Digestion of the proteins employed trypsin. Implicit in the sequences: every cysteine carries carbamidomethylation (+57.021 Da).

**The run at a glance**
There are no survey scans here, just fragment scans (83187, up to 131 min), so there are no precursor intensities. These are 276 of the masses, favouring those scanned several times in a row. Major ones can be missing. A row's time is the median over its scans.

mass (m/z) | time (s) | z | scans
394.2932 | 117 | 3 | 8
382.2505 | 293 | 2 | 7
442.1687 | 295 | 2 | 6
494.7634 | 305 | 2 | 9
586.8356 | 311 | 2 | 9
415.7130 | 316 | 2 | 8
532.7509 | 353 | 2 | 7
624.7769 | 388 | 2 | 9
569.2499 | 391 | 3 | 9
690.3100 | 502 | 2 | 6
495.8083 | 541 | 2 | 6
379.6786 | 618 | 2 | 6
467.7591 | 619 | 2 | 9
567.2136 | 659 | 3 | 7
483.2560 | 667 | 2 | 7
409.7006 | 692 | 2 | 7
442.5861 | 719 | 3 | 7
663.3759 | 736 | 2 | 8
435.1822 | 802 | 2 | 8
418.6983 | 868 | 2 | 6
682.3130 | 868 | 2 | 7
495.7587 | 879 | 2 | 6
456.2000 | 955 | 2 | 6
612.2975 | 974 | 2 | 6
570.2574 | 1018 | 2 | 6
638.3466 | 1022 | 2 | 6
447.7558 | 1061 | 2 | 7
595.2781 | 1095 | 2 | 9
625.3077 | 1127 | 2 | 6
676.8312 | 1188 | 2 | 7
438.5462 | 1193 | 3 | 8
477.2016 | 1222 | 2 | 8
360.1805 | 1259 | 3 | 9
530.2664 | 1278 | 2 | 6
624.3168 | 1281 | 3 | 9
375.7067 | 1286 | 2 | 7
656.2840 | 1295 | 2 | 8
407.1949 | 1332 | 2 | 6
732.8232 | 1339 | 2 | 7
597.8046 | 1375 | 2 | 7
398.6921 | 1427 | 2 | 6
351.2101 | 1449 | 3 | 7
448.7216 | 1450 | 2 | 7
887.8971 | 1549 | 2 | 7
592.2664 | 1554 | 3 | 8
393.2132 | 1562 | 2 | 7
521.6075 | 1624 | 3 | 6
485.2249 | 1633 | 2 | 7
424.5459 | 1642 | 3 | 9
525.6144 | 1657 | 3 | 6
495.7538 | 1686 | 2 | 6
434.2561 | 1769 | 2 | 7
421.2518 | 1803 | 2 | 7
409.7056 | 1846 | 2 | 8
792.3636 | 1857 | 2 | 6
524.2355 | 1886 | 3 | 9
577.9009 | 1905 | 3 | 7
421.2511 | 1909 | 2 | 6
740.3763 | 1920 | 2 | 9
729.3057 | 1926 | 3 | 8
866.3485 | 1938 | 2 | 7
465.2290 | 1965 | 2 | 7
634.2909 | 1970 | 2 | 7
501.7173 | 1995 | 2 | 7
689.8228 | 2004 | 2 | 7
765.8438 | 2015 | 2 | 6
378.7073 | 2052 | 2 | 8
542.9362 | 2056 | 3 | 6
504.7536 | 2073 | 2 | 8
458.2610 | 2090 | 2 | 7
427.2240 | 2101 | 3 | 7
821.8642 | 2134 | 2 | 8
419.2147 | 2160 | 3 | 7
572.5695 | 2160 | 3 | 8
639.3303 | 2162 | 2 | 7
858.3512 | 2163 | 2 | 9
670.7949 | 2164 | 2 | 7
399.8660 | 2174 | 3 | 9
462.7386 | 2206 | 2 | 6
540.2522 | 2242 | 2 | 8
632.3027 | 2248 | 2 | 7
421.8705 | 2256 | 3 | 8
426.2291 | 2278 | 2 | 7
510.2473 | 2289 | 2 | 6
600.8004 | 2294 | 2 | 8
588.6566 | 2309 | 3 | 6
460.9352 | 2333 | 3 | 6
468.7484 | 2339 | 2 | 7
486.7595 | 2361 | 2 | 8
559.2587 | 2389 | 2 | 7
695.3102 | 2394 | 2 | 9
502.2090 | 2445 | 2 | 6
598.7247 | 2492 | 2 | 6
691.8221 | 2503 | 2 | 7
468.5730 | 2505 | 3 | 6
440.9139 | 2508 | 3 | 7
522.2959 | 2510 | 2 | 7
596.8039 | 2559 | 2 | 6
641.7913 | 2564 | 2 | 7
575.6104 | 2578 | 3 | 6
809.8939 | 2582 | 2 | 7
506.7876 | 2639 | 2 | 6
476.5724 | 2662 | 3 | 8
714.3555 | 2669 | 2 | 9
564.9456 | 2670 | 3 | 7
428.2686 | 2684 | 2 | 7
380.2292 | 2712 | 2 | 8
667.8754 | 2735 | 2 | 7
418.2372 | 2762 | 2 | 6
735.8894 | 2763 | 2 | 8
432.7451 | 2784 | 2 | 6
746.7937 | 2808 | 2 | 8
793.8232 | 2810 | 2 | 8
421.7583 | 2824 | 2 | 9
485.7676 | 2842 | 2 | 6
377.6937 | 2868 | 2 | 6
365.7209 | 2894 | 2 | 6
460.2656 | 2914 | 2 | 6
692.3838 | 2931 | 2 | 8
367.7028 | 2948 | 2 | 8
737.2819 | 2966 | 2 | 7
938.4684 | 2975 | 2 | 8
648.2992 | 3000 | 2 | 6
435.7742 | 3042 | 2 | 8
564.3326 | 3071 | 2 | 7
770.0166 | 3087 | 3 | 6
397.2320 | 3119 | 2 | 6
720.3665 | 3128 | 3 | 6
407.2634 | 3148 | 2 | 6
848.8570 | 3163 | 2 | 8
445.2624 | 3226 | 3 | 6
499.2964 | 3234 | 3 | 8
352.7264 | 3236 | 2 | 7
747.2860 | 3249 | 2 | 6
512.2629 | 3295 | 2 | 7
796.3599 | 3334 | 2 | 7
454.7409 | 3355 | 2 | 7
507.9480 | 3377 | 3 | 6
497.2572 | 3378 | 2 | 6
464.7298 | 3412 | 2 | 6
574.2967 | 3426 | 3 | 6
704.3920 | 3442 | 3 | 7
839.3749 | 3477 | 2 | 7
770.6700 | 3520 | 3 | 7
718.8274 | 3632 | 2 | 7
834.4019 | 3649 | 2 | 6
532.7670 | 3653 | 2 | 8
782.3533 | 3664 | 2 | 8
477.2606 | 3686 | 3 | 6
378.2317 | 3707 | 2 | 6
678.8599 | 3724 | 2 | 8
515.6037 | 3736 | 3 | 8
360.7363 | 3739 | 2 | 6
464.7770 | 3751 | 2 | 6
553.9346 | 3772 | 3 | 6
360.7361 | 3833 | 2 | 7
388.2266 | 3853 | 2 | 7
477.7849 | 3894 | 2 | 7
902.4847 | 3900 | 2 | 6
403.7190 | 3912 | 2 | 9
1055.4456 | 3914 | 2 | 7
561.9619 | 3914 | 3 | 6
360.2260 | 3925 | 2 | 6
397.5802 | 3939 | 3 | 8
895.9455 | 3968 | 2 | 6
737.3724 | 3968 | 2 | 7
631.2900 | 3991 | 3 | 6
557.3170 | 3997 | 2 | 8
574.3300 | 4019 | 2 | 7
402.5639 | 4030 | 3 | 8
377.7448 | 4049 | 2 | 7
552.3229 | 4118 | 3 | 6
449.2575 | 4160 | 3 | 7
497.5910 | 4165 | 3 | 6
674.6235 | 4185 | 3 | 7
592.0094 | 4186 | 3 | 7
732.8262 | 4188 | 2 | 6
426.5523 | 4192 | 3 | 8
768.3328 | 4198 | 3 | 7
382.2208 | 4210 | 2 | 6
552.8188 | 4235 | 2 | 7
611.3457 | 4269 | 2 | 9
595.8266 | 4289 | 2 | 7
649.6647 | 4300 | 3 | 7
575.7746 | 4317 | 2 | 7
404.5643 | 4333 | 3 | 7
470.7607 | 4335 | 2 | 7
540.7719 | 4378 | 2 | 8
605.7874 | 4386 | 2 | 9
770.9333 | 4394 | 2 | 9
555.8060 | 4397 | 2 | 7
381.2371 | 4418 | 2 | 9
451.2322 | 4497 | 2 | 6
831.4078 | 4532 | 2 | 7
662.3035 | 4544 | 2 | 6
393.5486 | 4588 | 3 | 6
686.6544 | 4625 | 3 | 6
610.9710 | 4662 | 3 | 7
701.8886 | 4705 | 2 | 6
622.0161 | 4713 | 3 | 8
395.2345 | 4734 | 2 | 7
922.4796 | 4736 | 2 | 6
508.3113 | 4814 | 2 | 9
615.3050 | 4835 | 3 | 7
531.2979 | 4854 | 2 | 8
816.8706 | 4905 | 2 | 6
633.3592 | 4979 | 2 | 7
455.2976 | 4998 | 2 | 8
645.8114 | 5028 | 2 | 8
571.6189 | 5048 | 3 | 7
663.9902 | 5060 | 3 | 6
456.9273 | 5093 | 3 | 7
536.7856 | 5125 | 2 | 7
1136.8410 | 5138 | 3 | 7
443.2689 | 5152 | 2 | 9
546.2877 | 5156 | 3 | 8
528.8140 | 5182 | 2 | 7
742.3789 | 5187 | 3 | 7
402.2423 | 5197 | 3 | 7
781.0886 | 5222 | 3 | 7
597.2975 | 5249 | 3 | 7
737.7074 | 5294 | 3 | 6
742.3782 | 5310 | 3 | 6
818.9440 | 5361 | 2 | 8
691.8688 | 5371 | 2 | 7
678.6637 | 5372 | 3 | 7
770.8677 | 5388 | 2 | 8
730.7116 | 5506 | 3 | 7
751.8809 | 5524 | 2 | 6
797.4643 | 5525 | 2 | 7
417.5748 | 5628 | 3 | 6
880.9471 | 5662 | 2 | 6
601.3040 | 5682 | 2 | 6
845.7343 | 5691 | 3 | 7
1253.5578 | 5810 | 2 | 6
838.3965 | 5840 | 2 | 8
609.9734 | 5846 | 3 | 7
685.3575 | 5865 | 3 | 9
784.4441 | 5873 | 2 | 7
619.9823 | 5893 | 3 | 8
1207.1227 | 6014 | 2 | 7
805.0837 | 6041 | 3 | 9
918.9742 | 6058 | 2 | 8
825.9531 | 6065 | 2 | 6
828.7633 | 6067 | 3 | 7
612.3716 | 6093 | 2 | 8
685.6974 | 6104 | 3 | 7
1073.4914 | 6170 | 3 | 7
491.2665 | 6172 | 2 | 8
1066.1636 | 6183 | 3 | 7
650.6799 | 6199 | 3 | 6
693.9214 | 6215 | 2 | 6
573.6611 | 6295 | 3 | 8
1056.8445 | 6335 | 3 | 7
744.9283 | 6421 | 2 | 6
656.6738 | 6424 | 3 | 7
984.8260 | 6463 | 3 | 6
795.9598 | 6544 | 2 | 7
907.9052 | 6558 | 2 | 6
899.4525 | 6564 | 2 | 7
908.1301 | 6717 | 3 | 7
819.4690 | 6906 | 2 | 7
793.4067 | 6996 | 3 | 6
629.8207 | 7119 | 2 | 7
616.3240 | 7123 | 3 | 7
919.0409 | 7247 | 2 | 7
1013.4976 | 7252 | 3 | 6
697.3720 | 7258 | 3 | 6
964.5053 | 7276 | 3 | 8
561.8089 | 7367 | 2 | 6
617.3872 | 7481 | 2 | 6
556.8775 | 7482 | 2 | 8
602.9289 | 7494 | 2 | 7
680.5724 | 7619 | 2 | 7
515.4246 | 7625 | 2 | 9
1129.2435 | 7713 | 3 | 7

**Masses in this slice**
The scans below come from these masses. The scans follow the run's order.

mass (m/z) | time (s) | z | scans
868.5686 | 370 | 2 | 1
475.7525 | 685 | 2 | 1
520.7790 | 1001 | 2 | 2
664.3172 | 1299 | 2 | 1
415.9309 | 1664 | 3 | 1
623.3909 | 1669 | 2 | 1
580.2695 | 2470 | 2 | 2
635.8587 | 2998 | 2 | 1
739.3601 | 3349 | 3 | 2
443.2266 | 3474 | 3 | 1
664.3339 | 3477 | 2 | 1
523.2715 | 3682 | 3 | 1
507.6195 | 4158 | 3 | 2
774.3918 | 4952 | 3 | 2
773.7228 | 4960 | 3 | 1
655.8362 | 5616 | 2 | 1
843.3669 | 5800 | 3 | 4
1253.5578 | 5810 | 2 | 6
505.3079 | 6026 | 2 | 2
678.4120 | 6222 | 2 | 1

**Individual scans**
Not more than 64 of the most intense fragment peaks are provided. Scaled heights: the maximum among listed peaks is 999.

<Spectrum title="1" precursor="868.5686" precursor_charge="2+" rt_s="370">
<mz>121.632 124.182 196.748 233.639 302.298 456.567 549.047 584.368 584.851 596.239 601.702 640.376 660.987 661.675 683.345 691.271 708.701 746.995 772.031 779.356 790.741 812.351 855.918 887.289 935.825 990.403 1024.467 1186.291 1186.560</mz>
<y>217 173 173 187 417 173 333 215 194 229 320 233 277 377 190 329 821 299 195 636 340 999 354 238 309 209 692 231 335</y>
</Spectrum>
Peptide: no peptide assigned

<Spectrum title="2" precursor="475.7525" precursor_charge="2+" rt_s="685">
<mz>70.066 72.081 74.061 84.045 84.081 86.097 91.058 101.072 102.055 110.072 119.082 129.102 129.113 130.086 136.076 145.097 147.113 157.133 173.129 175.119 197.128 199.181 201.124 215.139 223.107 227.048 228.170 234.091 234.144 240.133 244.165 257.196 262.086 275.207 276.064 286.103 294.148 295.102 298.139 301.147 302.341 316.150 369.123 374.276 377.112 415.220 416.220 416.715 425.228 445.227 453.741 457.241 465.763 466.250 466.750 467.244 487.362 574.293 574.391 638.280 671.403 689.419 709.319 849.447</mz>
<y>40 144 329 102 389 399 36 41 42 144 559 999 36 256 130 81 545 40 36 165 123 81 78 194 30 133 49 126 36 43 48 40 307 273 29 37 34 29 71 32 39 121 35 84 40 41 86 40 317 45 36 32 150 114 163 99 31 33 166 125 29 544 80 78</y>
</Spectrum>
Peptide: TCDSLVKK, probability 99%
Fragment matches:
72.081 imm(V)
74.061 a1
84.081 imm(K-NH3)
86.097 imm(L/I)
129.102 y1-H2O
130.086 y1-NH3
147.113 y1
173.129 int SL-CO
201.124 int SL
228.170 int VK
234.091 a2
257.196 y2-H2O
262.086 b2
275.207 y2
276.064 int CD
298.139 int DSL-H2O
316.150 int DSL
374.276 y3
377.112 b3
415.220 int DSLV
416.220 y7-H2O^2
416.715 y7-NH3^2
425.228 y7^2
466.750 prec-H2O^2
467.244 prec-NH3^2
487.362 y4
574.391 y5
671.403 y6-H2O
689.419 y6
849.447 y7

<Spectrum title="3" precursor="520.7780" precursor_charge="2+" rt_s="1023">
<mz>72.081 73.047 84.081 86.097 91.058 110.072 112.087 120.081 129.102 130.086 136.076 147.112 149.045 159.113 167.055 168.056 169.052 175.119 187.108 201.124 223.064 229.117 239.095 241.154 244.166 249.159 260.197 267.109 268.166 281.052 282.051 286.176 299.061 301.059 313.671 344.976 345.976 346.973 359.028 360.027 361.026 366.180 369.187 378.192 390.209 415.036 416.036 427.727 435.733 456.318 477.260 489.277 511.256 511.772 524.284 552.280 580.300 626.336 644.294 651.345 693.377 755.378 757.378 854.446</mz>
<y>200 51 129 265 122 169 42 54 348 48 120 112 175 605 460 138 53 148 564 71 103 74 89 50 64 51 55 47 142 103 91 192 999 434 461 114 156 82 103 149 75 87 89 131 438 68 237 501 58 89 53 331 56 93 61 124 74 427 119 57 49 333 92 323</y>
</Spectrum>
Peptide: SVVEHVGTGR, probability 99%
Fragment matches:
72.081 imm(V)
110.072 imm(H)
112.087 imm(R-NH3)
159.113 a2
175.119 y1
187.108 b2
201.124 int VE-CO
229.117 int VE
267.109 int EH
268.166 b3-H2O
286.176 b3
313.671 y6^2
366.180 int VEH
369.187 y7-H2O^2
378.192 y7^2
390.209 y4
427.727 y8^2
477.260 y9^2
489.277 y5
511.772 prec-H2O^2
524.284 a5
552.280 b5
626.336 y6
651.345 b6
755.378 y7
854.446 y8

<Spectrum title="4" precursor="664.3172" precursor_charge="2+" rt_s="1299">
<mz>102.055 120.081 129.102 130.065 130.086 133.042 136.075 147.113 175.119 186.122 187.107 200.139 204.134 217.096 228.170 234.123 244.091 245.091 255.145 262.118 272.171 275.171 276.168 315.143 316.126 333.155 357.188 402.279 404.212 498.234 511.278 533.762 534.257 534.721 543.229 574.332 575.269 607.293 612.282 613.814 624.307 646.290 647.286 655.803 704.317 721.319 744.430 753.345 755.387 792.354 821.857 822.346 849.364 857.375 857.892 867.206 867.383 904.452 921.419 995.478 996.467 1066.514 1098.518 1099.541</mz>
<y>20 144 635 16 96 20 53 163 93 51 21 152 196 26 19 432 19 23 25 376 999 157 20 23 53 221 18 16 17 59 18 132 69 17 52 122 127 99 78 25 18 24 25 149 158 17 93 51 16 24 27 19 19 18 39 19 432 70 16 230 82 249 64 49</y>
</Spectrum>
Peptide: NFAKYEGNEAGK, probability 99%
Fragment matches:
102.055 imm(E)
120.081 imm(F)
129.102 y1-H2O
130.086 y1-NH3
136.075 imm(Y)
147.113 y1
186.122 y2-H2O
187.107 y2-NH3
200.139 int AK
204.134 y2
234.123 a2
244.091 int NE
245.091 b2-NH3
262.118 b2
275.171 y3
315.143 b3-H2O
316.126 b3-NH3
333.155 b3
404.212 y4
533.762 y10^2
607.293 y11^2
624.307 b5
655.803 prec-NH3^2
704.317 y7
753.345 b6
849.364 y8-H2O
867.383 y8
995.478 y9
1066.514 y10

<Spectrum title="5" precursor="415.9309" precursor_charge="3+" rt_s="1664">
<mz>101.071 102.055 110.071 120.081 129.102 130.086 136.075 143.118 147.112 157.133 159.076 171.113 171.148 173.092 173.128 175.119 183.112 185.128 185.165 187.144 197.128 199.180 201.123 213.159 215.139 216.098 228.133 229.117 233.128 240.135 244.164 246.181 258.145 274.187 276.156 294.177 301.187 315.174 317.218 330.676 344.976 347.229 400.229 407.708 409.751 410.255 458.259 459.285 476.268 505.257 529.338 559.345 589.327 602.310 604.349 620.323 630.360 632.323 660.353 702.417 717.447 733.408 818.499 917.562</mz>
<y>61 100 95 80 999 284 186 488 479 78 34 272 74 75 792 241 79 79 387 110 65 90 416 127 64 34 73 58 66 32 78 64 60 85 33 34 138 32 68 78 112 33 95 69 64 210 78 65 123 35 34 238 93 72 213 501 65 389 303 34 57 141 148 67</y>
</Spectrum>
Peptide: KSLVTIKETVK, probability 99%
Fragment matches:
102.055 imm(E)
129.102 y1-H2O
130.086 y1-NH3
147.112 y1
246.181 y2
294.177 y5-NH3^2
347.229 y3
409.751 y7^2
410.255 prec-NH3^3
458.259 y4-H2O
459.285 y8^2
476.268 y4
529.338 b5
559.345 y10^2
717.447 y6
818.499 y7
917.562 y8

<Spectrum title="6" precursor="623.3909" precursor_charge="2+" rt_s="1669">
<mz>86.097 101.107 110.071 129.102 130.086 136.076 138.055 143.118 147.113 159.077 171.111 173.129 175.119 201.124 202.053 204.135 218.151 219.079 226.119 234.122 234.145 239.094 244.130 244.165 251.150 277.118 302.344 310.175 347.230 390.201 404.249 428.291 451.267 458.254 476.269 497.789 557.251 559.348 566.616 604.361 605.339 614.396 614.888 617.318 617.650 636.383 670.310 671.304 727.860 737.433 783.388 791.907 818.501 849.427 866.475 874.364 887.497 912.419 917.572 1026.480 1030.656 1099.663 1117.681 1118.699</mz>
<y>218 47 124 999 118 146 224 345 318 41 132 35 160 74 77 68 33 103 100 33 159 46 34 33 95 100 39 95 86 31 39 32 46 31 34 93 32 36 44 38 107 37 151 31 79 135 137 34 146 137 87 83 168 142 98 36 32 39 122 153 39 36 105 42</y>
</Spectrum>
The same neutral mass as scan 5, at another charge and at about the same time. Shared peaks include that scan's y1, y3, y4, y7, y8 and y10^2.
Peptide: KSLVTIKETVK, probability 99%
Fragment matches:
86.097 imm(L/I)
101.107 a1
129.102 y1-H2O
130.086 y1-NH3
147.113 y1
347.230 y3
428.291 b4
458.254 y4-H2O
476.269 y4
559.348 y10^2
604.361 y5
614.396 prec-H2O^2
614.888 prec-NH3^2
818.501 y7
917.572 y8
1030.656 y9
1099.663 b10
1117.681 y10

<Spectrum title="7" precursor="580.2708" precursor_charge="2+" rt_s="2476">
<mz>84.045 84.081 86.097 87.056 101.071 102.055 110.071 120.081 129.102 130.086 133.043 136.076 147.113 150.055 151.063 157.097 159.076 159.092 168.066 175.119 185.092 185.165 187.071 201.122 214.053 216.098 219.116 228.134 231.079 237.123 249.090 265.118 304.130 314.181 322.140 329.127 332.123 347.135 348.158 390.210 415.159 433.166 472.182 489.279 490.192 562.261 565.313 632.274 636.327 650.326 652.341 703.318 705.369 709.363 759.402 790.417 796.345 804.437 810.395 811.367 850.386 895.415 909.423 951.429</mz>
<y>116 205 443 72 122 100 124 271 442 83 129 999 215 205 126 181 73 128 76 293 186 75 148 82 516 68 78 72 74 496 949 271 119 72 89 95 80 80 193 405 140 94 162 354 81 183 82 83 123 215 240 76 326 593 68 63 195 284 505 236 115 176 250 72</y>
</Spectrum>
Peptide: EGYTGYVGSAR, probability 99%
Fragment matches:
84.045 imm(E-H2O)
102.055 a1
136.076 imm(Y)
159.076 a2
175.119 y1
187.071 b2
216.098 int GSA
322.140 a3
332.123 b3-H2O
390.210 y4
489.279 y5
490.192 b5-H2O
652.341 y6
709.363 y7

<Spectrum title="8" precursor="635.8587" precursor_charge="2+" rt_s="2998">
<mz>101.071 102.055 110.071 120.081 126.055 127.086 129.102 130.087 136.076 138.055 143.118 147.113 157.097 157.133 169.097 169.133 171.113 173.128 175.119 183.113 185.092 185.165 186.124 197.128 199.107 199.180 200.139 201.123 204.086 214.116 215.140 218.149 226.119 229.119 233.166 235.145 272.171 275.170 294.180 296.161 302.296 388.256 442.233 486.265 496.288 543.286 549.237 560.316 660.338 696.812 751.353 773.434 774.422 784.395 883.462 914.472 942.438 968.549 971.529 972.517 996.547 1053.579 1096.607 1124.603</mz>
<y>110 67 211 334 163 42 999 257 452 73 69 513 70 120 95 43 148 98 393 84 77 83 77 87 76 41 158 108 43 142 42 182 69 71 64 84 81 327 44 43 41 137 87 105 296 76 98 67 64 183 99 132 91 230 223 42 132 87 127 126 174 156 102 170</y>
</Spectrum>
Peptide: GREQIAEVLGAK, probability 90%
Fragment matches:
101.071 imm(Q)
102.055 imm(E)
129.102 y1-H2O
130.087 y1-NH3
147.113 y1
200.139 y2-H2O
201.123 y2-NH3
218.149 y2
275.170 y3
388.256 y4
442.233 b8^2
784.395 b7
883.462 b8
968.549 a9
996.547 b9
1096.607 a11
1124.603 b11

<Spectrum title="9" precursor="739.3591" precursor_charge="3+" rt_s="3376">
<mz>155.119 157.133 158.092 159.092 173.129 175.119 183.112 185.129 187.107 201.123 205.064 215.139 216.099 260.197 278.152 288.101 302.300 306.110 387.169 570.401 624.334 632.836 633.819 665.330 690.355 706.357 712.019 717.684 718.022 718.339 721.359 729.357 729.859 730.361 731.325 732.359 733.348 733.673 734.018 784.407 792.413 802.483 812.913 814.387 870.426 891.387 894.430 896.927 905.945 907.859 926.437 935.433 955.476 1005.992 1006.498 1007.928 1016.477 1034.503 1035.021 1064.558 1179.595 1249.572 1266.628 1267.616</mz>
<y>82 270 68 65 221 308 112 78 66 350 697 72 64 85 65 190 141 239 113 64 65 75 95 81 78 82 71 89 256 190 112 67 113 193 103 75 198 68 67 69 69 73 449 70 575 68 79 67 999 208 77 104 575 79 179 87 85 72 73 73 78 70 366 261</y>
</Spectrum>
Peptide: M[+15.9949]GTVADGSTISDFDKEEIKR picked at isotope +1, probability 99%
Fragment matches:
158.092 y1-NH3
173.129 int TV-CO
175.119 y1
183.112 int TV-H2O
201.123 int TV
205.064 b2
215.139 int TI
288.101 b3-H2O
306.110 b3
387.169 b4-H2O
633.819 y10^2
690.355 y11^2
717.684 prec-CH4SO^3
718.022 prec-CH4SO^3 isotope
732.359 y12-NH3^2
733.348 prec-NH3^3
784.407 y13^2
802.483 y6
812.913 y14^2
870.426 y15^2
891.387 b17-H2O^2
896.927 y16-H2O^2
905.945 y16^2
955.476 y17^2
1005.992 y18^2
1006.498 y18^2 isotope
1034.503 y19^2
1064.558 y8
1179.595 y9
1266.628 y10

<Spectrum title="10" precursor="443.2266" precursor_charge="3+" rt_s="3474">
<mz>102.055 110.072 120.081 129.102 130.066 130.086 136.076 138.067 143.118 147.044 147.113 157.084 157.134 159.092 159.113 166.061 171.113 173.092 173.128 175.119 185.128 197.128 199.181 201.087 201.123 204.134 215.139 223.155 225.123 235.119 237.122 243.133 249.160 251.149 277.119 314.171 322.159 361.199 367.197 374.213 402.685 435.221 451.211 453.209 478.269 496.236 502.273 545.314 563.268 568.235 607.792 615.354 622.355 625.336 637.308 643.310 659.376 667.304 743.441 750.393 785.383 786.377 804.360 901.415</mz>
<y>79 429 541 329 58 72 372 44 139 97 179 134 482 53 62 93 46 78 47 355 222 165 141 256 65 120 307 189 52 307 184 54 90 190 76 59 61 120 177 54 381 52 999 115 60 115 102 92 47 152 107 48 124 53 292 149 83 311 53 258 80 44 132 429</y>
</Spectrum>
Peptide: LAEIPHVDYDR, probability 99%
Fragment matches:
102.055 imm(E)
110.072 imm(H)
136.076 imm(Y)
157.134 a2
173.092 int AE-CO
175.119 y1
185.128 b2
201.087 int AE
215.139 int EI-CO
225.123 int EI-H2O
235.119 int PH
243.133 int EI
314.171 b3
402.685 y6^2
451.211 y7^2
453.209 y3
563.268 y9-H2O^2
568.235 y4
607.792 y10^2
667.304 y5
804.360 y6
901.415 y7

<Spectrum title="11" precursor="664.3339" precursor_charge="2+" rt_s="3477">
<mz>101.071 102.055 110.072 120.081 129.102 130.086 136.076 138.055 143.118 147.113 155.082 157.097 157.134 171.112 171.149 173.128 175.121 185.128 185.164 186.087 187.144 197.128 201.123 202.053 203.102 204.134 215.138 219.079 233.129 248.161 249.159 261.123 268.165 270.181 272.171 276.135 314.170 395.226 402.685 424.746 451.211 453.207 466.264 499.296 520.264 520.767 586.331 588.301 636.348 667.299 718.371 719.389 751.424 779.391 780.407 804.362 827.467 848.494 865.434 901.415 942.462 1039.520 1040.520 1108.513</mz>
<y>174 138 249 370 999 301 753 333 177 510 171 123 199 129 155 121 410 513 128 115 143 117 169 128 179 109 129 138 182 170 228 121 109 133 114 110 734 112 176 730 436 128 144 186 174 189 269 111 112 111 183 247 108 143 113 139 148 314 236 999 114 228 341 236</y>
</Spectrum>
The same neutral mass as scan 10, at another charge and at about the same time. Shared peaks include that scan's b3, y1, y3, y5, y6, y6^2, y7 and y7^2.
Peptide: LAEIPHVDYDR, probability 99%
Fragment matches:
102.055 imm(E)
110.072 imm(H)
136.076 imm(Y)
157.134 a2
175.121 y1
185.128 b2
314.170 b3
402.685 y6^2
451.211 y7^2
453.207 y3
667.299 y5
804.362 y6
901.415 y7

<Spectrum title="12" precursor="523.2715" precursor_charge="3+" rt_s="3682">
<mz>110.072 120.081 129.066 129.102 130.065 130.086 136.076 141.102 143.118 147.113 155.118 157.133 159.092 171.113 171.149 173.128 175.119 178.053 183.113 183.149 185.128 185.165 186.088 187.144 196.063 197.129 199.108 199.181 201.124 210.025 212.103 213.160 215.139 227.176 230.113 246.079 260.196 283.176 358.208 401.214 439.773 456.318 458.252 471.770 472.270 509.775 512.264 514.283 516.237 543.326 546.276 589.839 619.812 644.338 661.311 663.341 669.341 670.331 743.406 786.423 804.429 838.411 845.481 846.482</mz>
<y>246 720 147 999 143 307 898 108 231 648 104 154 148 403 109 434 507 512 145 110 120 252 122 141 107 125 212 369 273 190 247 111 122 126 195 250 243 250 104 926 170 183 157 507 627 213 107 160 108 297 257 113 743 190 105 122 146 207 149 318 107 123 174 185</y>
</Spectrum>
Peptide: GATVFGYQVKDPER picked at isotope +1, probability 99%
Fragment matches:
120.081 imm(F)
129.066 b2
136.076 imm(Y)
175.119 y1
212.103 b3-H2O
230.113 b3
401.214 y3
516.237 y4
546.276 y9^2
619.812 y10^2
644.338 y5
669.341 y11^2
743.406 y6

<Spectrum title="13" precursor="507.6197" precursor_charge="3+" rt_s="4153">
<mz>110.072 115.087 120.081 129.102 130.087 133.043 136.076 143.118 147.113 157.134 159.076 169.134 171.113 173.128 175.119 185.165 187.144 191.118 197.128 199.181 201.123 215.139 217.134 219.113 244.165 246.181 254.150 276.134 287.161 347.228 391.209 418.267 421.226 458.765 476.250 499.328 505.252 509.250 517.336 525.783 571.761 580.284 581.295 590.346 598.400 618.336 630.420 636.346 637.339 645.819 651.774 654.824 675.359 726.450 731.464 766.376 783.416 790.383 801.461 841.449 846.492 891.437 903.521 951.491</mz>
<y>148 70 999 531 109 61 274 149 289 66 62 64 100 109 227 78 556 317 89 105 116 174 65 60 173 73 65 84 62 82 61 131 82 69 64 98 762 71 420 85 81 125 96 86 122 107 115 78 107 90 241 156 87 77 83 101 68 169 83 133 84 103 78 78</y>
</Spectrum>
Peptide: RYANIGDTIVATVK, probability 99%
Fragment matches:
129.102 y1-H2O
130.087 y1-NH3
136.076 imm(Y)
147.113 y1
201.123 y4-NH3^2
246.181 y2
347.228 y3
391.209 b3
418.267 y4
499.328 y5-H2O
505.252 b4
517.336 y5
618.336 b5
630.420 y6
675.359 b6
731.464 y7
790.383 b7
846.492 y8
891.437 b8
903.521 y9

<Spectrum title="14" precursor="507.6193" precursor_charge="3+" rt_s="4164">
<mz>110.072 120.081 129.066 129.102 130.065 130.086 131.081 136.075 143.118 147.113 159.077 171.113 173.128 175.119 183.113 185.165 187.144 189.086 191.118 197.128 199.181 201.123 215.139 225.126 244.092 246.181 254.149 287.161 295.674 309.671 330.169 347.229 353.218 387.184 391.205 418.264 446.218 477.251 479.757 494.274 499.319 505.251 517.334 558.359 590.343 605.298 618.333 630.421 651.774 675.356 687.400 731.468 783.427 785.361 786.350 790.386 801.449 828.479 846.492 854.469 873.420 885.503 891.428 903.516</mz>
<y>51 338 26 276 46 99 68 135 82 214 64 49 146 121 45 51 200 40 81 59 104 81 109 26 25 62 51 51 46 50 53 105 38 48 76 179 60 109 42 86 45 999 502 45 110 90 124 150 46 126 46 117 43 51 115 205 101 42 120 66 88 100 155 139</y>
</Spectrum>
Same precursor as scan 13 and at about the same time. The peaks in common include that scan's y2, y3, y4, y5, y6, y7, y8 and y9.
Peptide: RYANIGDTIVATVK, probability 99%
Fragment matches:
129.102 y1-H2O
130.086 y1-NH3
136.075 imm(Y)
143.118 int IG-CO
147.113 y1
171.113 int IG
187.144 int TI-CO
197.128 int TI-H2O
201.123 y4-NH3^2
215.139 int TI
246.181 y2
309.671 b5^2
347.229 y3
387.184 b7-NH3^2
391.205 b3
418.264 y4
446.218 b8^2
499.319 y5-H2O
505.251 b4
517.334 y5
590.343 a5
618.333 b5
630.421 y6
675.356 b6
731.468 y7
790.386 b7
828.479 y8-H2O
846.492 y8
873.420 b8-H2O
885.503 y9-H2O
891.428 b8
903.516 y9

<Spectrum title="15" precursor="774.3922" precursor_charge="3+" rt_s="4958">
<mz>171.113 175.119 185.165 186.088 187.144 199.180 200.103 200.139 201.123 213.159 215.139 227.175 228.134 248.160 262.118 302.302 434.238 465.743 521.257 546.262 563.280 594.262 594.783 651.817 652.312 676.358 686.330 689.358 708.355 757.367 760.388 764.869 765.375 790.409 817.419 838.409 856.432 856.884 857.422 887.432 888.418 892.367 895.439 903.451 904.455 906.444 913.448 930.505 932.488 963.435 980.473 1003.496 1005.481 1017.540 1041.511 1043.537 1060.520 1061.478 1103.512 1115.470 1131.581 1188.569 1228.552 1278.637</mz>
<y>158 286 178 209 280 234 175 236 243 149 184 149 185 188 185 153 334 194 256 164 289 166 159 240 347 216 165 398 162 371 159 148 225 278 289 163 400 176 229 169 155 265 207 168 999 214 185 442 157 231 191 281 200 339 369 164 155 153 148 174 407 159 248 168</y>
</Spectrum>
Peptide: AKEGHYAVGQFNINNLEWTK picked at isotope +2, probability 99%
Fragment matches:
171.113 int AV
186.088 int GQ
200.139 b2
228.134 int NI
248.160 y2
262.118 int FN
434.238 y3
521.257 b10^2
546.262 y4-NH3
563.280 y4
594.783 b11^2
651.817 b12^2
676.358 y5
686.330 b6
708.355 b13^2
757.367 b7
765.375 b14^2
790.409 y6
817.419 y14^2
838.409 b8-H2O
856.432 b8
887.432 y7-NH3
895.439 b9-H2O
904.455 y7
913.448 b9
1017.540 y8
1041.511 b10
1060.520 y18^2
1131.581 y9
1188.569 b11
1278.637 y10

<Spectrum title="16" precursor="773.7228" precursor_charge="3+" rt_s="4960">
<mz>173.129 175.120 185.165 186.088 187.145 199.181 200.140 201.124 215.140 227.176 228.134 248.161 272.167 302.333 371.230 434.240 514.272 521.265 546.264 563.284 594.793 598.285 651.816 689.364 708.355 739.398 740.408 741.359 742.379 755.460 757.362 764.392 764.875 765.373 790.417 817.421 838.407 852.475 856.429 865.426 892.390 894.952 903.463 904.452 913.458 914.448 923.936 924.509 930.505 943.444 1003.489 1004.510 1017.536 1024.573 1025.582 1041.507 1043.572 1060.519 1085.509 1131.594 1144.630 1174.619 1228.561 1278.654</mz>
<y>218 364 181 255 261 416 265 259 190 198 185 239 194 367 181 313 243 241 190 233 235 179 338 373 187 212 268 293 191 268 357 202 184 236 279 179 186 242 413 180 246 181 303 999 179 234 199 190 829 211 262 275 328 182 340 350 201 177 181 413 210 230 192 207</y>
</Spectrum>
Peptide: AKEGHYAVGQFNINNLEWTK, probability 99%
Fragment matches:
200.140 b2
228.134 int AVG
248.161 y2
434.240 y3
521.265 b10^2
546.264 y4-NH3
563.284 y4
594.793 b11^2
651.816 b12^2
708.355 b13^2
757.362 b7
765.373 b14^2
790.417 y6
817.421 y14^2
838.407 b8-H2O
856.429 b8
904.452 y7
913.458 b9
1017.536 y8
1041.507 b10
1060.519 y18^2
1131.594 y9
1278.654 y10

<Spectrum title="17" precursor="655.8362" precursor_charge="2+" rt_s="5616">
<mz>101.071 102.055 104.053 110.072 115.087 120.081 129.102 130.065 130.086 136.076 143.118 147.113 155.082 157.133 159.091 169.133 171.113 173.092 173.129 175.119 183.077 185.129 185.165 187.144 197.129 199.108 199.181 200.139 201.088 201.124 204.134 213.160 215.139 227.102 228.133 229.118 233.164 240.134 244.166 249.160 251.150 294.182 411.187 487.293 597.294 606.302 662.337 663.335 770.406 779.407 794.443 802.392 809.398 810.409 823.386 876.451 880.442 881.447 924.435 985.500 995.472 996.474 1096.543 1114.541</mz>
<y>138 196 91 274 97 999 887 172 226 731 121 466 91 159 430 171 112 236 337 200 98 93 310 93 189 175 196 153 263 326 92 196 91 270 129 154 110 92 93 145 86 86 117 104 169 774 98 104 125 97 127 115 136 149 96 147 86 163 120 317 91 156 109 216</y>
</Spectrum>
Peptide: VPESQLSEFFK, probability 99%
Fragment matches:
101.071 imm(Q)
102.055 imm(E)
120.081 imm(F)
129.102 y1-H2O
130.086 y1-NH3
147.113 y1
169.133 a2
197.129 b2
294.182 y2
597.294 y10-H2O^2
606.302 y10^2
770.406 y6
881.447 y7-NH3
985.500 y8
1114.541 y9

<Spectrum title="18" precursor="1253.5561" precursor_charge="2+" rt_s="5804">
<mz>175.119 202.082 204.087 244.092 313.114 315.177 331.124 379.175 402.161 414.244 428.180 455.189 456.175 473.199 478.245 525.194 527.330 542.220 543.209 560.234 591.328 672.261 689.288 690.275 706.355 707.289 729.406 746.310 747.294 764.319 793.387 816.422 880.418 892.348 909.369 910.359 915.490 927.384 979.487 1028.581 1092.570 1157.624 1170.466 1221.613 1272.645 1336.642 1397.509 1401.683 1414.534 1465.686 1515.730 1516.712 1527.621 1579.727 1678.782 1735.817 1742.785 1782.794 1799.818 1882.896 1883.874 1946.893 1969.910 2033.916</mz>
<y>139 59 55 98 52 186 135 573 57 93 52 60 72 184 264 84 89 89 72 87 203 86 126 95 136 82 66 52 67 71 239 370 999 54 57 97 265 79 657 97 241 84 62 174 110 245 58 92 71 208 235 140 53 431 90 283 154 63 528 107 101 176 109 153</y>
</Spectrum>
Peptide: AASNESFGYNEDEIVSSDIVGM[+15.9949]R, probability 99%
Fragment matches:
175.119 y1
202.082 int SN
244.092 int NE
313.114 int SNE-H2O
315.177 y3-CH4SO
331.124 int SNE
379.175 y3
402.161 int ASNE
414.244 y4-CH4SO
455.189 b5-H2O
456.175 b5-NH3
473.199 b5
478.245 y4
527.330 y5-CH4SO
542.220 b6-H2O
543.209 b6-NH3
560.234 b6
591.328 y5
689.288 b7-H2O
690.275 b7-NH3
706.355 y6
746.310 b8-H2O
747.294 b8-NH3
764.319 b8
793.387 y7
816.422 y8-CH4SO
880.418 y8
909.369 b9-H2O
910.359 b9-NH3
915.490 y9-CH4SO
927.384 b9
979.487 y9
1092.570 y10
1170.466 b11
1221.613 y11
1272.645 y12-CH4SO
1336.642 y12
1397.509 b13-NH3
1401.683 y13-CH4SO
1414.534 b13
1465.686 y13
1515.730 y14-CH4SO
1527.621 b14
1579.727 y14
1678.782 y15-CH4SO
1735.817 y16-CH4SO
1742.785 y15
1782.794 y16-NH3
1799.818 y16
1946.893 y17
1969.910 y18-CH4SO
2033.916 y18

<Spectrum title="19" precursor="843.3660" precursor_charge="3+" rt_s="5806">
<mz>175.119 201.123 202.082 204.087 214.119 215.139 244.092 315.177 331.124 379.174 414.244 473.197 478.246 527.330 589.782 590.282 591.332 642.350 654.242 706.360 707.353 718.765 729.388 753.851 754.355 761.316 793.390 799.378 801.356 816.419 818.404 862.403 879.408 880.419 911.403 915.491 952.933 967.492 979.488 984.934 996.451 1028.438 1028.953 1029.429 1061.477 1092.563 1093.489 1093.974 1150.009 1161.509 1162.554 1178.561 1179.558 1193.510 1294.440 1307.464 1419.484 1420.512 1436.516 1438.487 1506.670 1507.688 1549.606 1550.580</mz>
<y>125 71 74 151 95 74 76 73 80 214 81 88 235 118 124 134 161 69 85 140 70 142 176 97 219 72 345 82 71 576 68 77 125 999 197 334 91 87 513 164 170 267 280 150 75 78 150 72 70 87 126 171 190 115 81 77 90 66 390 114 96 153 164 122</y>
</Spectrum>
Against scan 18, the neutral mass is about 21.98 Da heavier. Recurring here: that scan's y3, y4, y5, y6, y7, y8, y9 and y10. Shifted by that mass: scan 18's b13 to 1436.516, b14 to 1549.606.
Peptide: AASNESFGYNEDEIVSSDIVGM[+15.9949]R with a sodium ion in place of a proton (+21.982 Da); the site is not settled, probability 90%
Fragment matches:
175.119 y1
202.082 int SN
244.092 int NE
315.177 y3-CH4SO
331.124 int SNE
379.174 y3
414.244 y4-CH4SO
473.197 b5
478.246 y4
527.330 y5-CH4SO
591.332 y5
706.360 y6
729.388 y7-CH4SO
793.390 y7
801.356 y14^2
816.419 y8-CH4SO
862.403 y8-H2O
880.419 y8
911.403 y16^2
915.491 y9-CH4SO
952.933 y17-CH4SO^2
979.488 y9
984.934 y17^2
996.451 y18-CH4SO^2
1028.438 y18^2
1092.563 y10
1150.009 y20^2
1161.509 y21-CH4SO^2
1193.510 y21^2
1307.464 b12
1419.484 b13-NH3
1436.516 b13
1549.606 b14

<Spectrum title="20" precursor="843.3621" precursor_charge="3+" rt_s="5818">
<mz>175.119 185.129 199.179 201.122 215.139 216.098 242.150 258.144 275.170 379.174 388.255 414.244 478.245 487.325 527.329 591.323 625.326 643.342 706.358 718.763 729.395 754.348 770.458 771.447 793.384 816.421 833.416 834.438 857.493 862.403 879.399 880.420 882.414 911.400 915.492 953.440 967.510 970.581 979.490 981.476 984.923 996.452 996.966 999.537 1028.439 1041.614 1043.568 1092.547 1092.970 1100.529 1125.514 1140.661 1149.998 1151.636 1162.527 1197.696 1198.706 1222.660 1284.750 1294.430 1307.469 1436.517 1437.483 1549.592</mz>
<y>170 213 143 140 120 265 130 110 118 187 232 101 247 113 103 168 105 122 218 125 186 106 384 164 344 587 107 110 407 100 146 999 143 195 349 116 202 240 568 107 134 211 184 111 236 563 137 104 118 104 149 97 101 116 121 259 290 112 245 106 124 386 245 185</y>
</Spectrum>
Same precursor as scan 19 and at about the same time. The peaks in common include scan 19's y6, y7, y8, y9, y16^2, y17^2, y18^2 and y20^2.
Peptide: AASNESFGYNEDEIVSSDIVGM[+15.9949]R with a sodium ion in place of a proton (+21.982 Da); the site is not settled, probability 90%
Fragment matches:
175.119 y1
379.174 y3
414.244 y4-CH4SO
478.245 y4
527.329 y5-CH4SO
591.323 y5
706.358 y6
793.384 y7
816.421 y8-CH4SO
862.403 y8-H2O
879.399 y16-CH4SO^2
880.420 y8
911.400 y16^2
915.492 y9-CH4SO
979.490 y9
984.923 y17^2
996.452 y18-CH4SO^2
1028.439 y18^2
1092.970 y19^2
1149.998 y20^2
1307.469 b12
1436.517 b13
1549.592 b14

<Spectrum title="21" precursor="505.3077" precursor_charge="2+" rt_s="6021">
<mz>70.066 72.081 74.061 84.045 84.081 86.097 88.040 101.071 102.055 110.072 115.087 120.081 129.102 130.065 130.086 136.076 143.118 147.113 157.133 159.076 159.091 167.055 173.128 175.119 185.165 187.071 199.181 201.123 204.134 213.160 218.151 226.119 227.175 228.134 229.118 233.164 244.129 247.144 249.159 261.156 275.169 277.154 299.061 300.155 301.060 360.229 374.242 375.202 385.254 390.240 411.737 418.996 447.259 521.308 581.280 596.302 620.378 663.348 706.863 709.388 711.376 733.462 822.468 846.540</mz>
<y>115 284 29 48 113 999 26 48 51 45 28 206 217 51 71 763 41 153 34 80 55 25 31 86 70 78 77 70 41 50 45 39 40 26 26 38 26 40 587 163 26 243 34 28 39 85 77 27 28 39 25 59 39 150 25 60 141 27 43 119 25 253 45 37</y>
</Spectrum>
Peptide: YIIVFLNK, probability 99%
Fragment matches:
72.081 imm(V)
84.081 imm(K-NH3)
86.097 imm(L/I)
120.081 imm(F)
129.102 y1-H2O
130.086 y1-NH3
136.076 imm(Y)
147.113 y1
185.165 int IV-CO
199.181 int II-CO
213.160 int IV
227.175 int II
228.134 int LN
244.129 y2-NH3
247.144 int VF
249.159 a2
261.156 y2
277.154 b2
360.229 int IVF
374.242 y3
375.202 int FLN
390.240 b3
521.308 y4
620.378 y5
733.462 y6
846.540 y7

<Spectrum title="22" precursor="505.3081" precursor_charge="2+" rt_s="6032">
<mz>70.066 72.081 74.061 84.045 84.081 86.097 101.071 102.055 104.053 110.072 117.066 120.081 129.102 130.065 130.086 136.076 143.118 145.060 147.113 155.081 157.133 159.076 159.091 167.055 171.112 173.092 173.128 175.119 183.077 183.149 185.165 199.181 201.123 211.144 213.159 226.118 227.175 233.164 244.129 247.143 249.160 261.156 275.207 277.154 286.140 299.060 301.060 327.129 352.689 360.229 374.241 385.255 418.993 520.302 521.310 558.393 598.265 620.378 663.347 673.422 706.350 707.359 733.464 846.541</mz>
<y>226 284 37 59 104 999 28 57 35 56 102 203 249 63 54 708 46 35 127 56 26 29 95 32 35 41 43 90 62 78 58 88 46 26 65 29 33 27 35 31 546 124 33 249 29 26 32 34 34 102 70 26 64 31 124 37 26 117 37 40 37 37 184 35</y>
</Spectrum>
The same precursor as scan 21 and at about the same time. Recurring here: that scan's b2, y1, y2, y3, y4, y5, y6 and y7.
Peptide: YIIVFLNK, probability 99%
Fragment matches:
72.081 imm(V)
84.081 imm(K-NH3)
86.097 imm(L/I)
120.081 imm(F)
129.102 y1-H2O
130.086 y1-NH3
136.076 imm(Y)
147.113 y1
185.165 int IV-CO
199.181 int II-CO
213.159 int IV
227.175 int II
244.129 y2-NH3
247.143 int VF
249.160 a2
261.156 y2
277.154 b2
360.229 int IVF
374.241 y3
521.310 y4
620.378 y5
733.464 y6
846.541 y7

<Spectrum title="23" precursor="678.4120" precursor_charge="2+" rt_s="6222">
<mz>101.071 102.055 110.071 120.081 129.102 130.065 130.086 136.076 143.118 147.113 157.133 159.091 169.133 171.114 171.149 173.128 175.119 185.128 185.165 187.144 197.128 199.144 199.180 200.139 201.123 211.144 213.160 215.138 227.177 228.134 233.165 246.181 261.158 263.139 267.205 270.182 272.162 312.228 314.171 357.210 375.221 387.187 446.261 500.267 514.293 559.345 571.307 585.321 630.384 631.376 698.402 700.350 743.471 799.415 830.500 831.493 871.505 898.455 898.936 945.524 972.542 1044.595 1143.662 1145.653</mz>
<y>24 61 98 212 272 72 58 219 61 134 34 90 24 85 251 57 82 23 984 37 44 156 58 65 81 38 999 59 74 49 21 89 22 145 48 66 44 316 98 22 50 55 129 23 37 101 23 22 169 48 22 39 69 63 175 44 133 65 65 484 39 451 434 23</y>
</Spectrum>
Peptide: LVVVDSLALAEVK, probability 99%
Fragment matches:
102.055 imm(E)
129.102 y1-H2O
130.086 y1-NH3
147.113 y1
157.133 int LA-CO
171.149 int VV-CO
173.128 int SL-CO
185.128 int LA
185.165 a2
199.144 int VV
201.123 int SL
213.160 b2
246.181 y2
272.162 int SLA
312.228 b3
314.171 int VVD
357.210 y3-H2O
375.221 y3
387.187 int DSLA
446.261 y4
559.345 y5
630.384 y6
743.471 y7
830.500 y8
945.524 y9
1044.595 y10
1143.662 y11

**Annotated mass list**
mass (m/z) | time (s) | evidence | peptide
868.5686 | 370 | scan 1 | no label
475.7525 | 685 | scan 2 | TCDSLVKK
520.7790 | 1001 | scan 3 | SVVEHVGTGR
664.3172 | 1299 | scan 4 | NFAKYEGNEAGK
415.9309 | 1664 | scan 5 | KSLVTIKETVK
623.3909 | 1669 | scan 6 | KSLVTIKETVK
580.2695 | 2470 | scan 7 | EGYTGYVGSAR
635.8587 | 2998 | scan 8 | GREQIAEVLGAK
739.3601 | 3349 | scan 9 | M[+15.9949]GTVADGSTISDFDKEEIKR picked at isotope +1
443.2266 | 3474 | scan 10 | LAEIPHVDYDR
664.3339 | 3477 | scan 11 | LAEIPHVDYDR
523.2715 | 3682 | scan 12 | GATVFGYQVKDPER picked at isotope +1
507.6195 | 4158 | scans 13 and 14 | RYANIGDTIVATVK
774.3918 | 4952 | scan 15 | AKEGHYAVGQFNINNLEWTK picked at isotope +2
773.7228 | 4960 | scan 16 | AKEGHYAVGQFNINNLEWTK
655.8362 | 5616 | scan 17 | VPESQLSEFFK
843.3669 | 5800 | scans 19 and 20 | AASNESFGYNEDEIVSSDIVGM[+15.9949]R and a sodium ion in place of a proton (+21.982 Da), position not fixed by the fragments
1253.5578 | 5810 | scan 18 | AASNESFGYNEDEIVSSDIVGM[+15.9949]R
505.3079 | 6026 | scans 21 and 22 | YIIVFLNK
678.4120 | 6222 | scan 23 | LVVVDSLALAEVK